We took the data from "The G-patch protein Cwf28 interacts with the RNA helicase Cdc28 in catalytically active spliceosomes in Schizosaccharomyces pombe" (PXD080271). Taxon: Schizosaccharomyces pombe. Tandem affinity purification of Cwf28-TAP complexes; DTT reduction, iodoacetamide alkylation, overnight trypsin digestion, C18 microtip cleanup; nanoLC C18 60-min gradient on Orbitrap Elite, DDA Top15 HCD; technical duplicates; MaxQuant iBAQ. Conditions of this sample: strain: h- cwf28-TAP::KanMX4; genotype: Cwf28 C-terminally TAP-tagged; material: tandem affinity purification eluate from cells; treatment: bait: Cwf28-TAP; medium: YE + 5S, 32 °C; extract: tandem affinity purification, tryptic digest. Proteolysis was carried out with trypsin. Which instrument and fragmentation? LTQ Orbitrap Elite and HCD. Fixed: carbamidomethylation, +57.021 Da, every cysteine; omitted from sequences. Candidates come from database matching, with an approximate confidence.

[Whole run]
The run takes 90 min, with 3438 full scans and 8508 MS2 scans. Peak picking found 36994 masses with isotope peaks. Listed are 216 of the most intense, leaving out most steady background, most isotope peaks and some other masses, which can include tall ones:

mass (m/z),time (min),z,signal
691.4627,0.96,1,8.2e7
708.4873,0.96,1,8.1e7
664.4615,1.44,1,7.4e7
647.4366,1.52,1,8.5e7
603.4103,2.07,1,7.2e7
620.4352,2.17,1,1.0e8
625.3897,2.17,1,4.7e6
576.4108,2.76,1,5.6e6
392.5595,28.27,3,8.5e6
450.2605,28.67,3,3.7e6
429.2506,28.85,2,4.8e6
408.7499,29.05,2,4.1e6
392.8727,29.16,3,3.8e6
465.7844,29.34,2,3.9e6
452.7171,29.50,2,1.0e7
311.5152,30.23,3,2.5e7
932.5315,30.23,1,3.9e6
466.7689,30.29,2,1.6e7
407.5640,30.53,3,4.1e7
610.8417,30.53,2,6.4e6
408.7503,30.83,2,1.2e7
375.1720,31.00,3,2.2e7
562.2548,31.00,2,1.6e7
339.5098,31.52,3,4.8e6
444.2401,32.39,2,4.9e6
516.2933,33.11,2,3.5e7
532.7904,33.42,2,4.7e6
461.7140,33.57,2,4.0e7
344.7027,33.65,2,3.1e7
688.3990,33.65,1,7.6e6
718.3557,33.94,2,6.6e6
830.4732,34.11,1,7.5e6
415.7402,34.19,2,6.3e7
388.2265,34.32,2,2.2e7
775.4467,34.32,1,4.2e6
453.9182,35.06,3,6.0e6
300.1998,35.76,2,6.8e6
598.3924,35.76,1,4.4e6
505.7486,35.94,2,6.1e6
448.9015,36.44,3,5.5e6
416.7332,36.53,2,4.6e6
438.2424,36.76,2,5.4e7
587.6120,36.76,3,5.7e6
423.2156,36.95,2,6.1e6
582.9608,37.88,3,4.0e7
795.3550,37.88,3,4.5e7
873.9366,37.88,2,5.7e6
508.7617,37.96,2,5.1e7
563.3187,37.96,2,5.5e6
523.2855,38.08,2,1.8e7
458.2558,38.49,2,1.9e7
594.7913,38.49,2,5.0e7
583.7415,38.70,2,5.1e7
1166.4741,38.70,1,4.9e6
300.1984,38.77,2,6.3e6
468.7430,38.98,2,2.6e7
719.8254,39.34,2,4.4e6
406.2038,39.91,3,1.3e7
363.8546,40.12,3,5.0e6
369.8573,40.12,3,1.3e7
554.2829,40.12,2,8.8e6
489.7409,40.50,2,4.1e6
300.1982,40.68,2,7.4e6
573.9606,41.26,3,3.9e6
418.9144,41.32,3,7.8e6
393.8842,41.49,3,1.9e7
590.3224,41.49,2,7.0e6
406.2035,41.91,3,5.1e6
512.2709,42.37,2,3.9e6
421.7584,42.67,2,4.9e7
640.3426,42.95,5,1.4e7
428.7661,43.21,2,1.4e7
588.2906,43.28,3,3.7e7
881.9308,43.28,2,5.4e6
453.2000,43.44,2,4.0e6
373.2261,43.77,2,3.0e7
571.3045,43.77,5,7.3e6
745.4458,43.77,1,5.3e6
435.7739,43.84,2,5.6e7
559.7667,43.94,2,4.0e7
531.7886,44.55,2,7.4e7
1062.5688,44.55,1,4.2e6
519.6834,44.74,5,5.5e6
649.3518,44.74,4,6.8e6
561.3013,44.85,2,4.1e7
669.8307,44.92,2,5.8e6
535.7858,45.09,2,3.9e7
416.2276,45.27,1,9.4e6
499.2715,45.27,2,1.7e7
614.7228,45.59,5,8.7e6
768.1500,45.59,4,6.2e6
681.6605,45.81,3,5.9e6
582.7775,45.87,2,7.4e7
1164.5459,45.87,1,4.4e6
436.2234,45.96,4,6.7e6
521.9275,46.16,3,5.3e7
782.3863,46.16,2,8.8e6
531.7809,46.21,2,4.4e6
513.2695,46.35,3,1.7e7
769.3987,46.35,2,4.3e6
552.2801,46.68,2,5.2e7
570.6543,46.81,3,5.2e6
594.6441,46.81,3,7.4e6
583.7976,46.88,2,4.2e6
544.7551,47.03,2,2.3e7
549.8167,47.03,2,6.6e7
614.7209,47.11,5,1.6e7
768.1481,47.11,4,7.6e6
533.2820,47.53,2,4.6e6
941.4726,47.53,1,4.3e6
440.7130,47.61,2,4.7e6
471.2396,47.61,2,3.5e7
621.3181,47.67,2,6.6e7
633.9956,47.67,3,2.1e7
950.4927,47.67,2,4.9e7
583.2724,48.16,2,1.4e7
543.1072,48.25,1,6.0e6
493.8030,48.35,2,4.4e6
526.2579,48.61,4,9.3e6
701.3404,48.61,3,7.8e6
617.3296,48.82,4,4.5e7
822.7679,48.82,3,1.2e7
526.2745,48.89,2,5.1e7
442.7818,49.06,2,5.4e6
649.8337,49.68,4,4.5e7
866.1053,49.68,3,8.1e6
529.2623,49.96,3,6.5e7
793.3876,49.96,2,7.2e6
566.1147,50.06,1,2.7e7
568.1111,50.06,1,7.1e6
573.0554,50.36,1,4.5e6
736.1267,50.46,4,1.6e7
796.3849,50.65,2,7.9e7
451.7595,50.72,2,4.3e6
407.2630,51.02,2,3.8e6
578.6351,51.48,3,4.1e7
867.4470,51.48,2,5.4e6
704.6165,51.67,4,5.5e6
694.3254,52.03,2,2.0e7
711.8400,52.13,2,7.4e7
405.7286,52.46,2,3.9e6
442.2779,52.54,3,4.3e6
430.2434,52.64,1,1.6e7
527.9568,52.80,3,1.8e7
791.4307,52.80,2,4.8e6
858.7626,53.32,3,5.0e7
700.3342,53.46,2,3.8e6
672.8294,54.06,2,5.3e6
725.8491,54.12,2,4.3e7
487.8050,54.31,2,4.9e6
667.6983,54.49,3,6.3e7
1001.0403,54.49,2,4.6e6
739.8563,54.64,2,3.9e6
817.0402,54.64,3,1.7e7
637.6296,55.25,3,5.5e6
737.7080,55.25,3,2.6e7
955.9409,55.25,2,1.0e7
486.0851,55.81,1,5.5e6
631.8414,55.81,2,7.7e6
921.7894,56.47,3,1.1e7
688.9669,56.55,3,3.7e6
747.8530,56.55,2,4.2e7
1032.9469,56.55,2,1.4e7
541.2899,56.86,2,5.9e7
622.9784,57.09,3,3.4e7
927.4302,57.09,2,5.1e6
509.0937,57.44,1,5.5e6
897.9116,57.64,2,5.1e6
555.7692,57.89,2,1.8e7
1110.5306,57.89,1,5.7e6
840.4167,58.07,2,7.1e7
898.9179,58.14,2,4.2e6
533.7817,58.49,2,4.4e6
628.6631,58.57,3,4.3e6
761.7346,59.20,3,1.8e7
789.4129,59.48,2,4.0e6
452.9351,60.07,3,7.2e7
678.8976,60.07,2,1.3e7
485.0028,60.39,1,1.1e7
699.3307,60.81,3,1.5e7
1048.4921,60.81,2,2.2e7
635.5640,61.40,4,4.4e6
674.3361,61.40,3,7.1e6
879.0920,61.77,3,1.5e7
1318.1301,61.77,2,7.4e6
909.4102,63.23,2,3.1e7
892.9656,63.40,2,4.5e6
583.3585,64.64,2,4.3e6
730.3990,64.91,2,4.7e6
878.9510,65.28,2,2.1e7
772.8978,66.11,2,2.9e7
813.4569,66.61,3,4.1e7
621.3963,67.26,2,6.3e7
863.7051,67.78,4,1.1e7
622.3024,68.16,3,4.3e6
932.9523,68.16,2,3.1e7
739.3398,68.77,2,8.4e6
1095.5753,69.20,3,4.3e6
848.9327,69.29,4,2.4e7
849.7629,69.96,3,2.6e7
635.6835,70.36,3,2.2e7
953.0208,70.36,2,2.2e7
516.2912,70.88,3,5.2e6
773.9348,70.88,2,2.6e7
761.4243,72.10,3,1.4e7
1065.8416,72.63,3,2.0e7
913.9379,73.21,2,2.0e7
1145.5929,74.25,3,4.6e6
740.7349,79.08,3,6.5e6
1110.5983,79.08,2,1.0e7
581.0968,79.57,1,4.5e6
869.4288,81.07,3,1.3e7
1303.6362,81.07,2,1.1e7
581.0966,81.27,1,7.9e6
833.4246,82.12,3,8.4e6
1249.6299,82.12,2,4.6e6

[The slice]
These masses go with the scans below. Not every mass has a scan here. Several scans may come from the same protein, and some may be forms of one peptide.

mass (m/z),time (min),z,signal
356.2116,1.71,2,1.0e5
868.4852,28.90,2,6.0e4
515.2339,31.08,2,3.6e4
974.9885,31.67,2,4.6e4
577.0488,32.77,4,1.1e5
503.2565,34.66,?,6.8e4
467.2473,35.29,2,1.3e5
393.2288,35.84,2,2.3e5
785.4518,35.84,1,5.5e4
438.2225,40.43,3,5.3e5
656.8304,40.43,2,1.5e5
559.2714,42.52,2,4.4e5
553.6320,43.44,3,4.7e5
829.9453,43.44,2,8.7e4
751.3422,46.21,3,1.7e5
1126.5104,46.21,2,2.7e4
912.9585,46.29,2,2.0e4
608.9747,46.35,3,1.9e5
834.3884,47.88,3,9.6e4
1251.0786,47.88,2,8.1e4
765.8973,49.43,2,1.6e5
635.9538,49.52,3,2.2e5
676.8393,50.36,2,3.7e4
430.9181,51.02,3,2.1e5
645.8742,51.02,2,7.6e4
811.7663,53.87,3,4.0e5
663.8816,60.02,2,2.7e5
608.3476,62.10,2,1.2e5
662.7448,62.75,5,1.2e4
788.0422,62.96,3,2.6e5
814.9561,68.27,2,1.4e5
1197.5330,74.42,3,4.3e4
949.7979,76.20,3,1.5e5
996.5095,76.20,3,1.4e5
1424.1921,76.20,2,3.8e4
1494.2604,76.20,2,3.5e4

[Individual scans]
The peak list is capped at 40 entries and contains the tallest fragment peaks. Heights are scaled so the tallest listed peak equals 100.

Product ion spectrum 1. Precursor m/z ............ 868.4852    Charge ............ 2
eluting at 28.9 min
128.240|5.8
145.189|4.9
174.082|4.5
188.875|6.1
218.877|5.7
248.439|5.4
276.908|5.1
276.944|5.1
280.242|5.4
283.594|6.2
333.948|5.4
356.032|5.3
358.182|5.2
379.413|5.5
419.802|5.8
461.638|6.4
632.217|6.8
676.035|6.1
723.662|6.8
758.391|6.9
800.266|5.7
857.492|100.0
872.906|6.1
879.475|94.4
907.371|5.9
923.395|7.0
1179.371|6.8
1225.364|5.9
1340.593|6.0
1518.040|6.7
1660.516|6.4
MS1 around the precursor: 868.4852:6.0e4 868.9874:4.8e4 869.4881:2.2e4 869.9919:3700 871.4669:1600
Suggested sequence: unassigned

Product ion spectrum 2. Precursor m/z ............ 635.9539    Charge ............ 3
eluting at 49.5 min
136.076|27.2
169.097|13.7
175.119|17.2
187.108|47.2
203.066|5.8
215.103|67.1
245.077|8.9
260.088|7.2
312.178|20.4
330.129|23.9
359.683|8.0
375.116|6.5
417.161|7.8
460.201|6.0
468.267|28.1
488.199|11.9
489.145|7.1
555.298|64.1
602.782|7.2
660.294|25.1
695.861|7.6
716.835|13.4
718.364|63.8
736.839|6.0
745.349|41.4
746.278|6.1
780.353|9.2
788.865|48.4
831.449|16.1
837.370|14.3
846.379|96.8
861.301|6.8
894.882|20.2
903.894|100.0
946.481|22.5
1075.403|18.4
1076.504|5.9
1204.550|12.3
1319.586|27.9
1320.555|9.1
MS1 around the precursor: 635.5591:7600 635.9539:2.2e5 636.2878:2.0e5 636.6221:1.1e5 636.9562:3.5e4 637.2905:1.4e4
Suggested sequence: VDDSGLDEEDLYSGVHR (99%)
Labelled peaks:
136.076,immonium Y
175.119,y1
187.108,a2
203.066,int(DS)
215.103,b2
245.077,int(DE)
260.088,int(DSG)
312.178,y2
330.129,b3
359.683,y6^2
375.116,int(DDSG)
417.161,b4
468.267,y4
489.145,int(DEED)
555.298,y5
602.782,y10^2
660.294,y11^2
716.835,y12^2
718.364,y6
736.839,y13-NH3^2
745.349,y13^2
780.353,y14-NH3^2
788.865,y14^2
831.449,y7
837.370,y15-H2O^2
846.379,y15^2
894.882,y16-H2O^2
903.894,y16^2
946.481,y8
1075.403,b10
1204.550,y10
1319.586,y11

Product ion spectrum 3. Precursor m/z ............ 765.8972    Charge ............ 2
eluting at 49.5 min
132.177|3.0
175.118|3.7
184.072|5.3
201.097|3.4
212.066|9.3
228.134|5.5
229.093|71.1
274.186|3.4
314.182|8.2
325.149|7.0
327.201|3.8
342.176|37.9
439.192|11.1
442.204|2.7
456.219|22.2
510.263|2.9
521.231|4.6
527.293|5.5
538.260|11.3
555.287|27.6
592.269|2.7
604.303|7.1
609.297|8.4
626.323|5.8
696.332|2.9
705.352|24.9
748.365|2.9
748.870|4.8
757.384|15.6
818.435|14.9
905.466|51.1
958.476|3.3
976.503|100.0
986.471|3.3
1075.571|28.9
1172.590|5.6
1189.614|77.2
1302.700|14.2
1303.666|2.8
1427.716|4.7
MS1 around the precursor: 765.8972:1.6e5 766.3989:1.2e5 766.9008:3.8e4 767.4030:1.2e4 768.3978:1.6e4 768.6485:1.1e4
Suggested sequence: NNINVASLTNSEVR (99%)
Labelled peaks:
175.118,y1
201.097,a2
212.066,b2-NH3
228.134,int(NI)
229.093,b2
274.186,y2
314.182,a3
325.149,b3-NH3
327.201,int(INV)
342.176,b3
439.192,b4-NH3
456.219,b4
527.293,a5
538.260,b5-NH3
555.287,b5
604.303,y5
609.297,b6-NH3
626.323,b6
696.332,b7-NH3
705.352,y6
757.384,precursor-NH3^2
818.435,y7
905.466,y8
976.503,y9
1075.571,y10
1172.590,y11-NH3
1189.614,y11
1302.700,y12

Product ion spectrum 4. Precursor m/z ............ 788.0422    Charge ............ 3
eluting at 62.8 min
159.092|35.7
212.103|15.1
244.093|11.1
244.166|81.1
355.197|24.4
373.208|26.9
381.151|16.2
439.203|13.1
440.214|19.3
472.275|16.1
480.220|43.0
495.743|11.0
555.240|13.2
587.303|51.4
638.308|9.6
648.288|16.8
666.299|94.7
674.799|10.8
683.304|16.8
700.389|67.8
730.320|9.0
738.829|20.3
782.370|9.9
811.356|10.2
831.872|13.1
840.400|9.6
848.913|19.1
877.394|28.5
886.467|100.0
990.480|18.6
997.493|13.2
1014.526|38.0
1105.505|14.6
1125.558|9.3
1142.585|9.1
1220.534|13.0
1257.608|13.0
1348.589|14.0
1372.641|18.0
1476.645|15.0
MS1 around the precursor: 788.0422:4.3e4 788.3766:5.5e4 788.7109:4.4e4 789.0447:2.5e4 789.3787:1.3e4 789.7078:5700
Suggested sequence: ENHVWPNLDDQQWLDVEPK (99%)
Labelled peaks:
159.092,immonium W
212.103,int(PN)
244.093,b2
244.166,y2
355.197,y3-H2O
373.208,y3
381.151,b3
439.203,b7^2
440.214,int(PNLD)
472.275,y4
480.220,b4
495.743,b8^2
555.240,int(PNLDD)
587.303,y5
638.308,a5
648.288,b5-H2O
666.299,b5
674.799,b11^2
683.304,int(PNLDDQ)
700.389,y6
730.320,b12-NH3^2
738.829,b12^2
782.370,precursor-NH3^3
831.872,b13^2
840.400,y14-NH3^2
848.913,y14^2
877.394,b7
886.467,y7
990.480,b8
997.493,y8-NH3
1014.526,y8
1105.505,b9
1125.558,y9-NH3
1142.585,y9
1220.534,b10
1257.608,y10
1348.589,b11
1372.641,y11
1476.645,b12

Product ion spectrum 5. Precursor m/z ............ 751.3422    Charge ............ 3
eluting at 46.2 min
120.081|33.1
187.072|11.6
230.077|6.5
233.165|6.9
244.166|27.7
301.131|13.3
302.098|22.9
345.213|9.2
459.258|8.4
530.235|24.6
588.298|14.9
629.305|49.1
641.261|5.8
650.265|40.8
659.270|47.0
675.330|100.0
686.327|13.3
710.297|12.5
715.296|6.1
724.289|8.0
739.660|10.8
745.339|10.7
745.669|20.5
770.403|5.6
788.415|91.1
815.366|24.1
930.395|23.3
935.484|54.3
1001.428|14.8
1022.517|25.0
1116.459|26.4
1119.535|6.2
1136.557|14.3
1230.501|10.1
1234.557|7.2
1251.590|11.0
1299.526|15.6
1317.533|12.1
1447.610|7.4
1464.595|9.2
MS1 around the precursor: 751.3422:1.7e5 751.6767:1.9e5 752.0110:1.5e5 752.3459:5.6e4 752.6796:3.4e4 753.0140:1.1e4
Suggested sequence: HYTQVGEDADNSFISENTPK (99%)
Labelled peaks:
120.081,immonium F
187.072,int(GE)
230.077,int(DN)
244.166,y2
301.131,b2
302.098,int(GED)
345.213,y3
459.258,y4
530.235,b4
588.298,y5
629.305,b5
650.265,b12-H2O^2
659.270,b12^2
675.330,y6
686.327,b6
724.289,b13-NH3^2
745.339,precursor-H2O^3
745.669,precursor-NH3^3
770.403,y7-H2O
788.415,y7
815.366,b7
930.395,b8
935.484,y8
1001.428,b9
1022.517,y9
1116.459,b10
1119.535,y10-NH3
1136.557,y10
1230.501,b11
1234.557,y11-NH3
1251.590,y11
1299.526,b12-H2O
1317.533,b12
1464.595,b13

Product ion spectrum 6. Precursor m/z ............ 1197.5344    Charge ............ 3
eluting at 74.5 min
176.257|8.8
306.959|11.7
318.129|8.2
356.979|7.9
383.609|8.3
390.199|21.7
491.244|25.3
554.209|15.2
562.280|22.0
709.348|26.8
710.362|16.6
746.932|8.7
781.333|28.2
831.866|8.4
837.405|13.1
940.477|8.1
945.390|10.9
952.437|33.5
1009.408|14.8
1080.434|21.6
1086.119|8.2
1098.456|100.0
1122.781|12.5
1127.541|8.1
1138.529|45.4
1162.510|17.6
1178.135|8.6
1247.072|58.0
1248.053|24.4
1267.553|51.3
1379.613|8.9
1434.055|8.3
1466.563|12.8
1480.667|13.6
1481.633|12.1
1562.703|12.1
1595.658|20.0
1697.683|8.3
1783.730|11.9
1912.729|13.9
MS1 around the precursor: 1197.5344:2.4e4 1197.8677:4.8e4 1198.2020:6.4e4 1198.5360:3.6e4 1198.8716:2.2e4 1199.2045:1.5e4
Suggested sequence: WMPDPEDAGVPLAGLEESTDNVEWDQFATNEK (90%)
Labelled peaks:
318.129,b2
390.199,y3
491.244,y4
554.209,int(PDPED)
562.280,y5
709.348,y6
837.405,y7
952.437,y8
1080.434,b10-H2O
1098.456,b10
1138.529,y9
1247.072,y22^2
1267.553,y10
1379.613,b13
1480.667,y12

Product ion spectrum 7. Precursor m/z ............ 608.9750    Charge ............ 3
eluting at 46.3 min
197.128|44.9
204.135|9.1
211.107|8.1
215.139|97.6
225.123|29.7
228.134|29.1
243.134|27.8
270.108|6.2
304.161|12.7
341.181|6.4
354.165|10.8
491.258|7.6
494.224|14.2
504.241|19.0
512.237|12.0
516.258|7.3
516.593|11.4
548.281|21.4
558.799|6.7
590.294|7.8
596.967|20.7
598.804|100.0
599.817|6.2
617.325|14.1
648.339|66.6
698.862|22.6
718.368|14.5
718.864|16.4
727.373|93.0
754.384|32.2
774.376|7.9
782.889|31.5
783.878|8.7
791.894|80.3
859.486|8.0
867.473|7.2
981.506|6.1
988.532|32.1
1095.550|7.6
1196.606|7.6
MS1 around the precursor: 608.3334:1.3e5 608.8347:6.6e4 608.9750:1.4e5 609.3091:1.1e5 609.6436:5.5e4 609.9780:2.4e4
Suggested sequence: EIEGTVTNNIHIAEER (99%)
Labelled peaks:
215.139,a2
225.123,b2-H2O
228.134,int(NI)
243.134,b2
304.161,y2
354.165,b3-H2O
491.258,y8^2
504.241,y4
512.237,b5-H2O
548.281,y9^2
590.294,y10-NH3^2
598.804,y10^2
617.325,y5
648.339,y11^2
698.862,y12^2
718.368,y13-H2O^2
718.864,y13-NH3^2
727.373,y13^2
754.384,y6
782.889,y14-H2O^2
791.894,y14^2
867.473,y7
981.506,y8
1095.550,y9
1196.606,y10

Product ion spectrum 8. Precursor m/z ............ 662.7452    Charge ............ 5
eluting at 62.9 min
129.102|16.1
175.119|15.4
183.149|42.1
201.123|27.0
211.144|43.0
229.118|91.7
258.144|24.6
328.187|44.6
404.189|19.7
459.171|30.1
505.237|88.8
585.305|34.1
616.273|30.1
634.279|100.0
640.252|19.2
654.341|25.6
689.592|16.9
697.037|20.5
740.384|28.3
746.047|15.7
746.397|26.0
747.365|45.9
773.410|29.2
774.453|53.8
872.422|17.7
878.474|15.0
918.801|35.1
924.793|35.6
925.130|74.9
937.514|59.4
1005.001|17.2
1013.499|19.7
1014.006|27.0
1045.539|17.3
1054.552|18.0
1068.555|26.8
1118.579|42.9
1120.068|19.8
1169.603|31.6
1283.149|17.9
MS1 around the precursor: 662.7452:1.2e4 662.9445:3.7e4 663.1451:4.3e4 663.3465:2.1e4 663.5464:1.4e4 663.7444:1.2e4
Suggested sequence: LDVPLPFFALEHRPTHVISYTELETNDR (90%)
Labelled peaks:
175.119,y1
201.123,a2
229.118,b2
328.187,b3
404.189,y3
505.237,y4
616.273,y5-H2O
634.279,y5
747.365,y6
924.793,y23^3
925.130,y23^3 iso1

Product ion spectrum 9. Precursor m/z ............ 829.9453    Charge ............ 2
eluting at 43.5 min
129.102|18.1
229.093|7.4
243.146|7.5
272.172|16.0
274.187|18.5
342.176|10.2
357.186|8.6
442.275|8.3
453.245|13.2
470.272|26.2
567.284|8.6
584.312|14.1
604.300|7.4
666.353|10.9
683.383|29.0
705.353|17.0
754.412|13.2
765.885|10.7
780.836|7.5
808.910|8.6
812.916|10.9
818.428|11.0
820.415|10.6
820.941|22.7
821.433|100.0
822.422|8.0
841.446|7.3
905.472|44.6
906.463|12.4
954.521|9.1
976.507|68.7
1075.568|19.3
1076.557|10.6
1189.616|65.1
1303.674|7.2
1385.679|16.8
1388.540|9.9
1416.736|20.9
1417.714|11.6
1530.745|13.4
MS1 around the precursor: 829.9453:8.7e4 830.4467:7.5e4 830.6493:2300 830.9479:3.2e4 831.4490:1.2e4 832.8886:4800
Relative to scan 3, the neutral mass is about 128.10 Da heavier. The peaks in common include scan 3's y2, y5, y6, y7, y8, y9, y10 and y11. Moved by the same mass: scan 3's b2 to 357.186 (b3 here), b3 to 470.272 (b4 here), b4 to 584.312 (b5 here), b5 to 683.383 (b6 here), b6 to 754.412 (b7 here).
Suggested sequence: KNNINVASLTNSEVR (99%)
Labelled peaks:
229.093,int(NN)
243.146,b2
274.187,y2
342.176,int(NNI)
357.186,b3
442.275,a4
453.245,y8^2
470.272,b4
567.284,b5-NH3
584.312,b5
604.300,y5
666.353,b6-NH3
683.383,b6
705.353,y6
754.412,b7
765.885,y14^2
818.428,y7
820.941,precursor-H2O^2
821.433,precursor-NH3^2
841.446,b8
905.472,y8
954.521,b9
976.507,y9
1075.568,y10
1189.616,y11
1385.679,b13
1416.736,y13

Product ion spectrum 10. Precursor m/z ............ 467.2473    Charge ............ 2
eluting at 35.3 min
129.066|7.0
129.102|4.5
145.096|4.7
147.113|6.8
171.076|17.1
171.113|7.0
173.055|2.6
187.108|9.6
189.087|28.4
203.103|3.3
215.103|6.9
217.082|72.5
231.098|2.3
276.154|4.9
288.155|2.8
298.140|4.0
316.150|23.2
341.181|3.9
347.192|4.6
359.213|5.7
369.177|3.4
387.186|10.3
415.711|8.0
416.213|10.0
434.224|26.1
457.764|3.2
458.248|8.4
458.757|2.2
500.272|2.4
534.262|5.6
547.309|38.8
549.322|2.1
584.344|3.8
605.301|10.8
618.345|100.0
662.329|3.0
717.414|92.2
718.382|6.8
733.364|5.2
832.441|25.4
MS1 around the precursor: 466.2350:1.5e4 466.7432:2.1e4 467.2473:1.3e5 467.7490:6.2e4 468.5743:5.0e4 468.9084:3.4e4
Suggested sequence: TDVAISAEK (99%)
Labelled peaks:
129.102,y1-H2O
147.113,y1
171.113,int(VA)
187.108,int(DV-CO)
189.087,a2
215.103,int(DV)
217.082,b2
276.154,y2
288.155,a3
298.140,b3-H2O
316.150,b3
347.192,y3
359.213,y7^2
369.177,b4-H2O
387.186,b4
416.213,y4-H2O
434.224,y4
458.248,precursor-H2O^2
500.272,b5
547.309,y5
618.345,y6
717.414,y7
832.441,y8

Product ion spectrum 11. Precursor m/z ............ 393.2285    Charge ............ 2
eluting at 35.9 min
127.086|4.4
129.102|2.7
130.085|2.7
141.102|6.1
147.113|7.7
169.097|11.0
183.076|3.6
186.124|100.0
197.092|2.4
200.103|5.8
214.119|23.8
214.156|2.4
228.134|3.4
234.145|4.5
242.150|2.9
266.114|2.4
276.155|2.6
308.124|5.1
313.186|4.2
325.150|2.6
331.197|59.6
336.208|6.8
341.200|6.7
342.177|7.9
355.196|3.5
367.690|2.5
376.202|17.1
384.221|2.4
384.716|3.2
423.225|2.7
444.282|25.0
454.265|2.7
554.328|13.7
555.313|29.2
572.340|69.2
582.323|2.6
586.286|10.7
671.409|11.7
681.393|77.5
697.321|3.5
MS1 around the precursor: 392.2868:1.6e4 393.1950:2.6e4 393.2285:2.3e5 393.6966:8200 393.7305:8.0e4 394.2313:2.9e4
Suggested sequence: NVQLPSK (99%)
Labelled peaks:
129.102,y1-H2O
130.085,y1-NH3
147.113,y1
186.124,a2
197.092,b2-NH3
214.119,b2
214.156,int(QL-CO)
228.134,int(VQ)
234.145,y2
242.150,int(QL)
313.186,y3-H2O
325.150,b3-NH3
331.197,y3
336.208,y6^2
342.177,b3
384.221,precursor-H2O^2
384.716,precursor-NH3^2
444.282,y4
554.328,y5-H2O
555.313,y5-NH3
572.340,y5
671.409,y6

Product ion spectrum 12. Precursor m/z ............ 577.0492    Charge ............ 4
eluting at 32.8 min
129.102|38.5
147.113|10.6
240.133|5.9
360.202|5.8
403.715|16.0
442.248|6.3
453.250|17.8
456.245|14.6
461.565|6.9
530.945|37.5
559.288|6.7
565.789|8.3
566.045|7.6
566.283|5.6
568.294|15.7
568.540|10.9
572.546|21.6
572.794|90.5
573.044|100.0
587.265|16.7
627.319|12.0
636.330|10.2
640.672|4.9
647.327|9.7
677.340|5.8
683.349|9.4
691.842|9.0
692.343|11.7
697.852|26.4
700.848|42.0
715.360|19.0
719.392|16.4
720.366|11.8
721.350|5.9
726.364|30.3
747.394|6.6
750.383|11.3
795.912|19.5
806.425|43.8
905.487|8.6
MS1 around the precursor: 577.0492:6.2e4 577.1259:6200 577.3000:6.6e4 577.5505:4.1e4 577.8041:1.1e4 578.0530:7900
Suggested sequence: KEEAEKPVTSATEVSSEKVEK (99%)
Labelled peaks:
129.102,y1-H2O
147.113,y1
240.133,b2-H2O
360.202,y6^2
403.715,y7^2
453.250,y8^2
456.245,b8^2
530.945,y15^3
559.288,y10-H2O^2
568.294,y10^2
572.546,precursor-H2O^4
572.794,precursor-NH3^4
573.044,precursor-NH3^4 iso1
587.265,b5
627.319,b12-H2O^2
636.330,b12^2
647.327,y12^2
677.340,b19^3
683.349,y19^3
691.842,b13-H2O^2
692.343,b13-H2O^2 iso1
697.852,y13^2
700.848,b13^2
715.360,b6
719.392,y6
720.366,b20^3
726.364,y20^3
747.394,y14^2
750.383,b14^2
795.912,y15^2
806.425,y7
905.487,y8

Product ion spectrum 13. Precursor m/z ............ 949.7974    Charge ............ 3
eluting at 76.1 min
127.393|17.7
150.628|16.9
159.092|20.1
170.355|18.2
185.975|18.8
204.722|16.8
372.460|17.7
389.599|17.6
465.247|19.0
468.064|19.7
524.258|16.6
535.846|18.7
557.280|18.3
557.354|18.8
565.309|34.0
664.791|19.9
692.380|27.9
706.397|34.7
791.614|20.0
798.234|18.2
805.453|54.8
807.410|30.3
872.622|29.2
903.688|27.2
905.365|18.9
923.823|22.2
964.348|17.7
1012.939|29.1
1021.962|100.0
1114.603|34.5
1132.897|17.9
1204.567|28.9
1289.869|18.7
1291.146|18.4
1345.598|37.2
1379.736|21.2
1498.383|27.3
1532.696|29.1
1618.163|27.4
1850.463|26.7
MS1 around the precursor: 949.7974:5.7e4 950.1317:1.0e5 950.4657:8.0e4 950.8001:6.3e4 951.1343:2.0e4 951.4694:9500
Suggested sequence: IQGFFLVPEEGVWNYNFNGASFSPK (60%)
Labelled peaks:
159.092,immonium W
465.247,int(GFFL)
565.309,y5
664.791,y12-NH3^2
706.397,b6
805.453,b7
807.410,y8
1021.962,y18^2
1345.598,y12

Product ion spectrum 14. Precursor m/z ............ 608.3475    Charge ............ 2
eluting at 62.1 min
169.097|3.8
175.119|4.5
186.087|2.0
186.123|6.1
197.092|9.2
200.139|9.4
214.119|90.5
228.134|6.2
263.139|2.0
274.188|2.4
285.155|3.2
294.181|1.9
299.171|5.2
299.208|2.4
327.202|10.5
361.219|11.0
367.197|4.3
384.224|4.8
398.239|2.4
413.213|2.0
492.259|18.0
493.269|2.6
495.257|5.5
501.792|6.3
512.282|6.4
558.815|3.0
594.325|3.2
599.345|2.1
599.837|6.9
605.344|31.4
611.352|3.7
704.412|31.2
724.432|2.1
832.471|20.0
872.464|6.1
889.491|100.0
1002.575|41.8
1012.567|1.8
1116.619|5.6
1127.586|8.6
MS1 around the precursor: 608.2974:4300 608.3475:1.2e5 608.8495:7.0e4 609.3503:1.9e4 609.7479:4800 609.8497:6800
Suggested sequence: VNIGQVLMSVR (99%)
Labelled peaks:
175.119,y1
186.087,int(GQ)
186.123,a2
197.092,b2-NH3
200.139,int(NI-CO)
214.119,b2
228.134,int(NI)
274.188,y2
285.155,int(NIG)
299.171,int(IGQ)
299.208,a3
327.202,b3
361.219,y3
367.197,b4-NH3
384.224,b4
398.239,int(IGQV)
413.213,int(NIGQ)
492.259,y4
495.257,b5-NH3
501.792,y9^2
512.282,b5
558.815,y10^2
594.325,b6-NH3
599.345,precursor-H2O^2
599.837,precursor-NH3^2
605.344,y5
611.352,b6
704.412,y6
724.432,b7
832.471,y7
872.464,y8-NH3
889.491,y8
1002.575,y9
1116.619,y10

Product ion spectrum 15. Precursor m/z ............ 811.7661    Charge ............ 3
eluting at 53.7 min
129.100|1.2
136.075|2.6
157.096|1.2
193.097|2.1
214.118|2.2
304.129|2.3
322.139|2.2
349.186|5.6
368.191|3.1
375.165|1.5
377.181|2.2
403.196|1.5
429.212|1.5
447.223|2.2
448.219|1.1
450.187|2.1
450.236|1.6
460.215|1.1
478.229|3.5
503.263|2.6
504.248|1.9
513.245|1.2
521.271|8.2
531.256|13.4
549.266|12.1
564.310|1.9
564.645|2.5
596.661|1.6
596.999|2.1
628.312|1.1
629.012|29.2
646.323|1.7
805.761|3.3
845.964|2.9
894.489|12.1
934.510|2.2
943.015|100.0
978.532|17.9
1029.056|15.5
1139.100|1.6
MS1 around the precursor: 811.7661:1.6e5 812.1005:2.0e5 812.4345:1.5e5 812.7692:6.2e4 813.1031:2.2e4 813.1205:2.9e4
Suggested sequence: MSTKTPINSPKLSSAGPYNQAIK (60%)
Labelled peaks:
136.075,immonium Y
375.165,int(PYN)
448.219,b4
521.271,a5
531.256,b5-H2O
549.266,b5
628.312,b6-H2O
646.323,b6
805.761,precursor-H2O^3
894.489,y17^2
934.510,y18-NH3^2
943.015,y18^2

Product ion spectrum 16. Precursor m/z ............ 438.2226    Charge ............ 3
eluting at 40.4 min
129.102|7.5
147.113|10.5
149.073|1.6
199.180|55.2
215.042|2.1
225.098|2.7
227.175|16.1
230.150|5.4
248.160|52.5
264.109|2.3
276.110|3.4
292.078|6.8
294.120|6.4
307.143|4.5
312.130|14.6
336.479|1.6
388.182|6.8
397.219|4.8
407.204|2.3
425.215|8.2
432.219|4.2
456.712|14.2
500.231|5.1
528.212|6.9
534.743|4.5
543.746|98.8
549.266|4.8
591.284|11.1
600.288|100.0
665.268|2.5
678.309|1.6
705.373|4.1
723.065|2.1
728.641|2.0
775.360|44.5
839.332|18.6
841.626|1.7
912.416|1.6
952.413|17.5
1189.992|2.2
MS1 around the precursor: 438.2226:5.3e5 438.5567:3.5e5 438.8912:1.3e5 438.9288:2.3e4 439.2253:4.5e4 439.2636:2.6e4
Suggested sequence: ILSSHPEWDTK (99%)
Labelled peaks:
129.102,y1-H2O
147.113,y1
199.180,a2
225.098,int(SH)
227.175,b2
230.150,y2-H2O
248.160,y2
294.120,int(SSH-H2O)
312.130,int(SSH)
388.182,y6^2
425.215,int(LSSH)
432.219,precursor-H2O^3
456.712,y7^2
500.231,y8^2
528.212,int(PEWD)
534.743,y9-H2O^2
543.746,y9^2
549.266,y4
591.284,y10-H2O^2
600.288,y10^2
678.309,y5
775.360,y6
912.416,y7

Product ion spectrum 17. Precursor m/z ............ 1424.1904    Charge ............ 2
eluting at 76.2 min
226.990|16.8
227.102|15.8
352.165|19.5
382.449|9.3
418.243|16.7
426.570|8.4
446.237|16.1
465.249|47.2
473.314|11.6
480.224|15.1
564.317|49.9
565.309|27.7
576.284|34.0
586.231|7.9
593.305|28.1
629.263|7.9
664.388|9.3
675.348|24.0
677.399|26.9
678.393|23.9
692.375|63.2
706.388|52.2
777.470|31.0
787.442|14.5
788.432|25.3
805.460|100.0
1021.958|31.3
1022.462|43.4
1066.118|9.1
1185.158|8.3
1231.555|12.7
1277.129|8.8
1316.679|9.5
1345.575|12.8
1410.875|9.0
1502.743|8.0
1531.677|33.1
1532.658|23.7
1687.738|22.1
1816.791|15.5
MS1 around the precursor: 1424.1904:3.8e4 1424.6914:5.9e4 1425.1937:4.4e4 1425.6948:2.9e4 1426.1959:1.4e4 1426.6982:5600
Suggested sequence: IQGFFLVPEEGVWNYNFNGASFSPK (90%)
Labelled peaks:
227.102,int(PE)
352.165,int(GFF)
418.243,a4
446.237,b4
465.249,int(GFFL)
480.224,int(QGFF)
565.309,a5
576.284,b5-NH3
593.305,b5
675.348,y7-H2O
678.393,a6
706.388,b6
787.442,b7-H2O
788.432,b7-NH3
805.460,b7
1021.958,y18^2
1022.462,y18^2 iso1
1231.555,y11
1316.679,b12
1502.743,b13
1531.677,y13
1816.791,y16

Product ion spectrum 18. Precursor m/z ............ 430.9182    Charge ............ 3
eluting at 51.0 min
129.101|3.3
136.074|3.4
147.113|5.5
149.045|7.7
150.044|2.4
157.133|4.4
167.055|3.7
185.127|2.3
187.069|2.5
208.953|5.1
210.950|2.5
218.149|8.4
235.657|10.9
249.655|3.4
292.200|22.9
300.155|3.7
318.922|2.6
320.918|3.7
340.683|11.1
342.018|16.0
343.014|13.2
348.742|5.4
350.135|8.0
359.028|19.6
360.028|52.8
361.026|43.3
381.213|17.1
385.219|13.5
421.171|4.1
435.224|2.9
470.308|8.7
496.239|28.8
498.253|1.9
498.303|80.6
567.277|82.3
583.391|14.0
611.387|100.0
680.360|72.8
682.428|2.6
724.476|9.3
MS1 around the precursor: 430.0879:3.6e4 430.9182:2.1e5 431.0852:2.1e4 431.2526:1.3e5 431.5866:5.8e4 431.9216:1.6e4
Suggested sequence: LRDLILADYAK (99%)
Labelled peaks:
129.101,y1-H2O
136.074,immonium Y
147.113,y1
157.133,int(LA-CO)
185.127,int(LA)
187.069,int(AD)
218.149,y2
249.655,b4^2
300.155,int(LAD)
340.683,y6^2
350.135,int(ADY)
381.213,y3
385.219,b3
421.171,int(ADYA)
470.308,a4
496.239,y4
498.303,b4
567.277,y5
583.391,a5
611.387,b5
680.360,y6
724.476,b6

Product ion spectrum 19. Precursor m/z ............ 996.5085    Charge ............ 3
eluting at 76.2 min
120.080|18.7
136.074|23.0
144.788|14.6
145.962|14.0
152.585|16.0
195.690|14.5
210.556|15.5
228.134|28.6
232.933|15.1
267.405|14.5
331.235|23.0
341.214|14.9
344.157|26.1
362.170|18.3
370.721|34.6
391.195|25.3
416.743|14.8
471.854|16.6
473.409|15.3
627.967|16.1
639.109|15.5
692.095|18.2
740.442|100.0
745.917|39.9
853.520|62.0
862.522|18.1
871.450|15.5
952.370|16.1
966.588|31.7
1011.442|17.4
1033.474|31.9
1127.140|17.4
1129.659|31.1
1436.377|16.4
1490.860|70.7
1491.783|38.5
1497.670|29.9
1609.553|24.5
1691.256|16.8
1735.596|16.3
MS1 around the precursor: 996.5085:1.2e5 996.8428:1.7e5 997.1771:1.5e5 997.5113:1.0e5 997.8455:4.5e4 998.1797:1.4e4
Suggested sequence: NIYVNSDNISETFPYTYILPQNLLR (90%)
Labelled peaks:
120.080,immonium F
136.074,immonium Y
228.134,b2
341.214,int(NLL)
344.157,int(PYT-H2O)
362.170,int(PYT)
370.721,y6^2
391.195,b3
740.442,y6
745.917,y12^2
853.520,y7
966.588,y8
1033.474,b9
1129.659,y9
1490.860,y12
1497.670,b13

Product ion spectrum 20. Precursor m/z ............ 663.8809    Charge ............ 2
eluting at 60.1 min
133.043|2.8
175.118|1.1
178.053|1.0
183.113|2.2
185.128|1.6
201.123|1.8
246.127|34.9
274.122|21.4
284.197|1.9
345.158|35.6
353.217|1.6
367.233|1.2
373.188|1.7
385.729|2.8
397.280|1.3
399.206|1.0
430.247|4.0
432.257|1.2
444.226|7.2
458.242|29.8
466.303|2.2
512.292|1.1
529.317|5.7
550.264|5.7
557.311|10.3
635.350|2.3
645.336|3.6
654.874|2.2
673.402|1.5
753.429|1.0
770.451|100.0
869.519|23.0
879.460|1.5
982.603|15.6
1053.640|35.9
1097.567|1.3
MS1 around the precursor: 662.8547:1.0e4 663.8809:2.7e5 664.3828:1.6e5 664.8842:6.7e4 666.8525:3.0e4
Suggested sequence: CIALVPQLGSIR (99%)
Labelled peaks:
133.043,a1
175.118,y1
183.113,int(SI-H2O)
185.128,int(IA)
201.123,int(SI)
246.127,a2
274.122,b2
284.197,int(ALV)
345.158,b3
385.729,y7^2
397.280,int(IALV)
430.247,a4
432.257,y4
458.242,b4
529.317,a5
557.311,b5
654.874,precursor-H2O^2
673.402,y6
753.429,y7-NH3
770.451,y7
869.519,y8
982.603,y9
1053.640,y10

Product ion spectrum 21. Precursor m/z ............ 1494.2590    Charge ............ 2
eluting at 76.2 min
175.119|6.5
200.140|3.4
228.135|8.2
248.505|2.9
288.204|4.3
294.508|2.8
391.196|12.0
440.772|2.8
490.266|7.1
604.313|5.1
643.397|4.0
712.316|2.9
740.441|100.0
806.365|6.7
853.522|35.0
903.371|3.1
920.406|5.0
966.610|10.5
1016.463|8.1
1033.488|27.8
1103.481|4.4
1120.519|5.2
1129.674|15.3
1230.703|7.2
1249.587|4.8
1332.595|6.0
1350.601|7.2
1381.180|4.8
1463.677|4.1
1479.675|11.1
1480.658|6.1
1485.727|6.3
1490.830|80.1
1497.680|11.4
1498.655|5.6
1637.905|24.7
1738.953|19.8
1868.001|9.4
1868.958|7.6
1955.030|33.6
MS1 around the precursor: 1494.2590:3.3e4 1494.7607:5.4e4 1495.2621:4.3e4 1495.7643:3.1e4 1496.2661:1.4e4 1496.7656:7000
The same neutral mass as scan 19, at another charge and at about the same time. Shared peaks include scan 19's b3, b9, b13, y6, y7, y8, y9 and y12.
Suggested sequence: NIYVNSDNISETFPYTYILPQNLLR (99%)
Labelled peaks:
175.119,y1
200.140,a2
228.135,b2
288.204,y2
391.196,b3
490.266,b4
604.313,b5
643.397,y5
740.441,y6
806.365,b7
853.522,y7
903.371,b8-NH3
920.406,b8
966.610,y8
1016.463,b9-NH3
1033.488,b9
1103.481,b10-NH3
1120.519,b10
1129.674,y9
1230.703,y10
1249.587,b11
1332.595,b12-H2O
1350.601,b12
1479.675,b13-H2O
1480.658,b13-NH3
1485.727,precursor-NH3^2
1490.830,y12
1497.680,b13
1637.905,y13
1738.953,y14
1868.001,y15
1955.030,y16

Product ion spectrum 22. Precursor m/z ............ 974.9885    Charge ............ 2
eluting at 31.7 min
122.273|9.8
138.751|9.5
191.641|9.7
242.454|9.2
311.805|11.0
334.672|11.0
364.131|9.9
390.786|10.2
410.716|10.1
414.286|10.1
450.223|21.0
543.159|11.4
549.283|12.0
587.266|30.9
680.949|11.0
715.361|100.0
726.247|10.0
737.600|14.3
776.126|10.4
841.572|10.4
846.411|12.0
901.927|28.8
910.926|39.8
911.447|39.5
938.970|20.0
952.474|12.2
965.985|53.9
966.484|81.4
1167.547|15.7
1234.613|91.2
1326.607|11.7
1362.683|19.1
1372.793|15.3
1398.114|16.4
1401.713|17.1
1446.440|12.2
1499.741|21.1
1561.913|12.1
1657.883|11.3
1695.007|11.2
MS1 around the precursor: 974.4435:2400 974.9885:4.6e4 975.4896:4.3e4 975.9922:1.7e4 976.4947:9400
Compared with scan 12, this peptide measures about 356.21 Da lighter. The peaks in common include scan 12's b5 and b6. Moved by the same mass: scan 12's y7 to 450.223 (y4 here), y8 to 549.283 (y5 here).
Suggested sequence: KEEAEKPVTSATEVSSEK (90%)
Labelled peaks:
450.223,y4
549.283,y5
587.266,b5
715.361,b6
846.411,y16^2
901.927,b17^2
910.926,y17^2
965.985,precursor-H2O^2
966.484,precursor-NH3^2
1234.613,y12
1362.683,y13
1499.741,b14

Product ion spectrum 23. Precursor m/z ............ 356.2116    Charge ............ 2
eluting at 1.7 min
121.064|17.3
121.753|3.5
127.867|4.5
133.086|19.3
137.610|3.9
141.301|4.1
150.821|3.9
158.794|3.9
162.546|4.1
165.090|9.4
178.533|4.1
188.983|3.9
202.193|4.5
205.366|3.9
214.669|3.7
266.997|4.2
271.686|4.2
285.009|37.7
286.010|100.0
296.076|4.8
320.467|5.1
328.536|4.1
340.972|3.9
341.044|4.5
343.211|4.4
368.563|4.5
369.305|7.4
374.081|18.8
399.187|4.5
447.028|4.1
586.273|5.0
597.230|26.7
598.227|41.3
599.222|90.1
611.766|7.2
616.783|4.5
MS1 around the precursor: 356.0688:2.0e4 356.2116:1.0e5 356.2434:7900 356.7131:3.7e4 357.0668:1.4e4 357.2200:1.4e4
Suggested sequence: unknown

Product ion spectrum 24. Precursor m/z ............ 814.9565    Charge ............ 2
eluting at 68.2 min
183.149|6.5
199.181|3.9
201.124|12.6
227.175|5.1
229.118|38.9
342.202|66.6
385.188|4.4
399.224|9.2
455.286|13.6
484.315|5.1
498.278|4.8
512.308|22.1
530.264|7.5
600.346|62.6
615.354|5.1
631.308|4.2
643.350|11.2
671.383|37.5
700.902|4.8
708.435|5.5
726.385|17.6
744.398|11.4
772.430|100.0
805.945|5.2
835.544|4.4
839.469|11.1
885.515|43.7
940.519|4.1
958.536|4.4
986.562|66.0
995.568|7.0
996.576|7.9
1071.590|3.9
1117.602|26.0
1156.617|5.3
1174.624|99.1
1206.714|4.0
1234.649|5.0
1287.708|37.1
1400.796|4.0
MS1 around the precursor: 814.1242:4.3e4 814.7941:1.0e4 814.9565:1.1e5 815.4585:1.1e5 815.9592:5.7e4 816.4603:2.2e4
Suggested sequence: DIILGMTITAPSLQR (99%)
Labelled peaks:
199.181,int(II-CO)
201.124,a2
227.175,int(II)
229.118,b2
342.202,b3
455.286,b4
484.315,a5
512.308,b5
600.346,y5
615.354,a6
643.350,b6
671.383,y6
700.902,y13^2
726.385,b7-H2O
744.398,b7
772.430,y7
805.945,precursor-H2O^2
839.469,b8-H2O
885.515,y8
940.519,b9-H2O
958.536,b9
986.562,y9
1117.602,y10
1156.617,y11-H2O
1174.624,y11
1287.708,y12
1400.796,y13

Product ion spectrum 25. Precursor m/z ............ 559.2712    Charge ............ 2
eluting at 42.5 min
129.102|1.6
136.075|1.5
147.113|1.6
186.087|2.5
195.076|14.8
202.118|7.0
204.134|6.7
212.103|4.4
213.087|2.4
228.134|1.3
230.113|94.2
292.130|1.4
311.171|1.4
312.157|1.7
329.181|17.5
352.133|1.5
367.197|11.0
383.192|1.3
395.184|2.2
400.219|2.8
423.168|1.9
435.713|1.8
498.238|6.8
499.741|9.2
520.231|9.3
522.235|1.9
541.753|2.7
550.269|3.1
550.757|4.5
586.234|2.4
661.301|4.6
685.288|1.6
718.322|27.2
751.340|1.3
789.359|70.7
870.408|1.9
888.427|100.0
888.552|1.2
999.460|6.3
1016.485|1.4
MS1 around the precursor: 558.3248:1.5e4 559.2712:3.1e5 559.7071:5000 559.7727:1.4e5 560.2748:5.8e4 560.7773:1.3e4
Suggested sequence: TQVAGYMYGK (99%)
Labelled peaks:
129.102,y1-H2O
136.075,immonium Y
147.113,y1
202.118,a2
204.134,y2
212.103,b2-H2O
213.087,b2-NH3
228.134,int(QV)
230.113,b2
292.130,int(AGY)
311.171,b3-H2O
312.157,b3-NH3
329.181,b3
352.133,int(GYM)
367.197,y3
383.192,b4-NH3
395.184,y7^2
400.219,b4
423.168,int(AGYM)
498.238,y4
550.269,precursor-H2O^2
550.757,precursor-NH3^2
661.301,y5
718.322,y6
751.340,b7
789.359,y7
888.427,y8
999.460,y9-NH3
1016.485,y9

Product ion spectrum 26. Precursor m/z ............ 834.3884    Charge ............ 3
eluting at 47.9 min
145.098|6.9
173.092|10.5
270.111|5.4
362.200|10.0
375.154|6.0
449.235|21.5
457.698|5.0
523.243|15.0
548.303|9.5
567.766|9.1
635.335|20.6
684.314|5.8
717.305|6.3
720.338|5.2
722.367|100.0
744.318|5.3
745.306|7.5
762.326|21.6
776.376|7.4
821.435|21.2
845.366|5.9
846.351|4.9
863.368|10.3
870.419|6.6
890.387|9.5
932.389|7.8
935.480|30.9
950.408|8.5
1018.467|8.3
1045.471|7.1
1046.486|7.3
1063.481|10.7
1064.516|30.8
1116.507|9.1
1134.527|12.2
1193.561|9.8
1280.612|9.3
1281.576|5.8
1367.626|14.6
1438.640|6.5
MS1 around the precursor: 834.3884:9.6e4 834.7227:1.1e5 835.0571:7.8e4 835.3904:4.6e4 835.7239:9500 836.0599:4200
Suggested sequence: ATDSSSNVTSLASSEENVSSVSGSAK (99%)
Labelled peaks:
145.098,a2
173.092,b2
270.111,b3-H2O
362.200,y4
375.154,b4
449.235,y5
548.303,y6
635.335,y7
684.314,y14^2
722.367,y8
744.318,b8-H2O
745.306,b8-NH3
762.326,b8
776.376,y16^2
821.435,y9
845.366,b9-H2O
846.351,b9-NH3
863.368,b9
870.419,y18^2
932.389,b10-H2O
935.480,y10
950.408,b10
1045.471,b11-H2O
1063.481,b11
1064.516,y11
1116.507,b12-H2O
1134.527,b12
1193.561,y12
1280.612,y13
1367.626,y14

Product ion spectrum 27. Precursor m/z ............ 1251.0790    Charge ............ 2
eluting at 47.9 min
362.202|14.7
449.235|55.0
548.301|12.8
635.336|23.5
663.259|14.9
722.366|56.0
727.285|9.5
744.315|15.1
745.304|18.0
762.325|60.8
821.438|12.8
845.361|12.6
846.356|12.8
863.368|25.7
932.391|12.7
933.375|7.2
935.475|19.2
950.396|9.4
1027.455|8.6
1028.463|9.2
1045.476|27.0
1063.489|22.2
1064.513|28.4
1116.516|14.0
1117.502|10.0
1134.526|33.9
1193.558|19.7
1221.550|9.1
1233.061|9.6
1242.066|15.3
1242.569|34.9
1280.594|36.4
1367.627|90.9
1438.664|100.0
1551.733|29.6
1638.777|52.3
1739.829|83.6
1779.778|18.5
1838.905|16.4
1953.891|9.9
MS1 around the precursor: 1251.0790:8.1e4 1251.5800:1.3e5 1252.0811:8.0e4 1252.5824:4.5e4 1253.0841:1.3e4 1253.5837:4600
Same neutral mass as scan 26, in a different charge state and at about the same time. Shared peaks include that scan's y7, y8, y9, y10, y11, y12, y13 and y14.
Suggested sequence: ATDSSSNVTSLASSEENVSSVSGSAK (99%)
Labelled peaks:
362.202,y4
449.235,y5
548.301,y6
635.336,y7
663.259,b7
722.366,y8
744.315,b8-H2O
745.304,b8-NH3
762.325,b8
821.438,y9
845.361,b9-H2O
846.356,b9-NH3
863.368,b9
932.391,b10-H2O
933.375,b10-NH3
935.475,y10
950.396,b10
1045.476,b11-H2O
1063.489,b11
1064.513,y11
1116.516,b12-H2O
1117.502,b12-NH3
1134.526,b12
1193.558,y12
1221.550,b13
1242.066,precursor-H2O^2
1242.569,precursor-NH3^2
1280.594,y13
1367.627,y14
1438.664,y15
1551.733,y16
1638.777,y17
1739.829,y18
1779.778,b18
1838.905,y19

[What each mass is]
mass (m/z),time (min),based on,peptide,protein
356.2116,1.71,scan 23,unassigned,-
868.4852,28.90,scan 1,unassigned,-
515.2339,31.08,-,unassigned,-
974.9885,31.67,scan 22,KEEAEKPVTSATEVSSEK,ath1
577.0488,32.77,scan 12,KEEAEKPVTSATEVSSEKVEK,ath1
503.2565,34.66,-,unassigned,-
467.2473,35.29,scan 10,TDVAISAEK,ath1
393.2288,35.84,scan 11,NVQLPSK,spp42
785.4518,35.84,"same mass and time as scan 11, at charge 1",NVQLPSK,spp42
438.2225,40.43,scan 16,ILSSHPEWDTK,spp42
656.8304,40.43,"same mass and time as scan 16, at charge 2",ILSSHPEWDTK,spp42
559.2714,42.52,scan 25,TQVAGYMYGK,spp42
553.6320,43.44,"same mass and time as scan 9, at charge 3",KNNINVASLTNSEVR,spp42
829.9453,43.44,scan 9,KNNINVASLTNSEVR,spp42
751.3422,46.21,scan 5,HYTQVGEDADNSFISENTPK,SPAC2F3.14c
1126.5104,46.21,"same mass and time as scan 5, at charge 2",HYTQVGEDADNSFISENTPK,SPAC2F3.14c
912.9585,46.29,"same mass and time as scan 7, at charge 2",EIEGTVTNNIHIAEER,ath1
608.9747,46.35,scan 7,EIEGTVTNNIHIAEER,ath1
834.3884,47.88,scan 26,ATDSSSNVTSLASSEENVSSVSGSAK,ath1
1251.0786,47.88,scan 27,ATDSSSNVTSLASSEENVSSVSGSAK,ath1
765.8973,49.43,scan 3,NNINVASLTNSEVR,spp42
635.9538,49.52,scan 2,VDDSGLDEEDLYSGVHR,ath1
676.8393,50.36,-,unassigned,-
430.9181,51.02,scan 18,LRDLILADYAK,spp42
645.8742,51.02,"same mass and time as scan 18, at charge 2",LRDLILADYAK,spp42
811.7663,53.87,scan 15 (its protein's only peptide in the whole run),MSTKTPINSPKLSSAGPYNQAIK (uncertain),"mmf1, if the peptide is right (rests on one peptide)"
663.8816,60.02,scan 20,CIALVPQLGSIR,spp42
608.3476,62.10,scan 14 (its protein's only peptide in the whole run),VNIGQVLMSVR,rpl1002 (rests on one peptide)
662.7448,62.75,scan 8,LDVPLPFFALEHRPTHVISYTELETNDR,spp42
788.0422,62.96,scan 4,ENHVWPNLDDQQWLDVEPK,spp42
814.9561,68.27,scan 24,DIILGMTITAPSLQR,spp42
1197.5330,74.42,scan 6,WMPDPEDAGVPLAGLEESTDNVEWDQFATNEK,ath1
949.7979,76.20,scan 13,IQGFFLVPEEGVWNYNFNGASFSPK (uncertain),"spp42, if the peptide is right"
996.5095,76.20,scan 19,NIYVNSDNISETFPYTYILPQNLLR,spp42
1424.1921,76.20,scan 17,IQGFFLVPEEGVWNYNFNGASFSPK,spp42
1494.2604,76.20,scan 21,NIYVNSDNISETFPYTYILPQNLLR,spp42

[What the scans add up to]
- Scans 2, 6, 7, 10, 12, 22, 26 and 27: 7 peptides of Ataxin-2 homolog (ath1, Q9USW1). These scans cover residues 67-92, 103-111, 123-154, 191-206, 210-226 and 366-386 of its 791 residues.
- Scans 3, 4, 8, 9, 11, 16, 17, 18, 19, 20, 21, 24 and 25: 12 peptides of Pre-mRNA-splicing factor spp42 (spp42, O14187). These scans cover residues 1988-2047, 2113-2137, 2147-2156, 2169-2187, 2227-2237, 2295-2319 and 2326-2353 of its 2363 residues. Scan 13 may belong here too.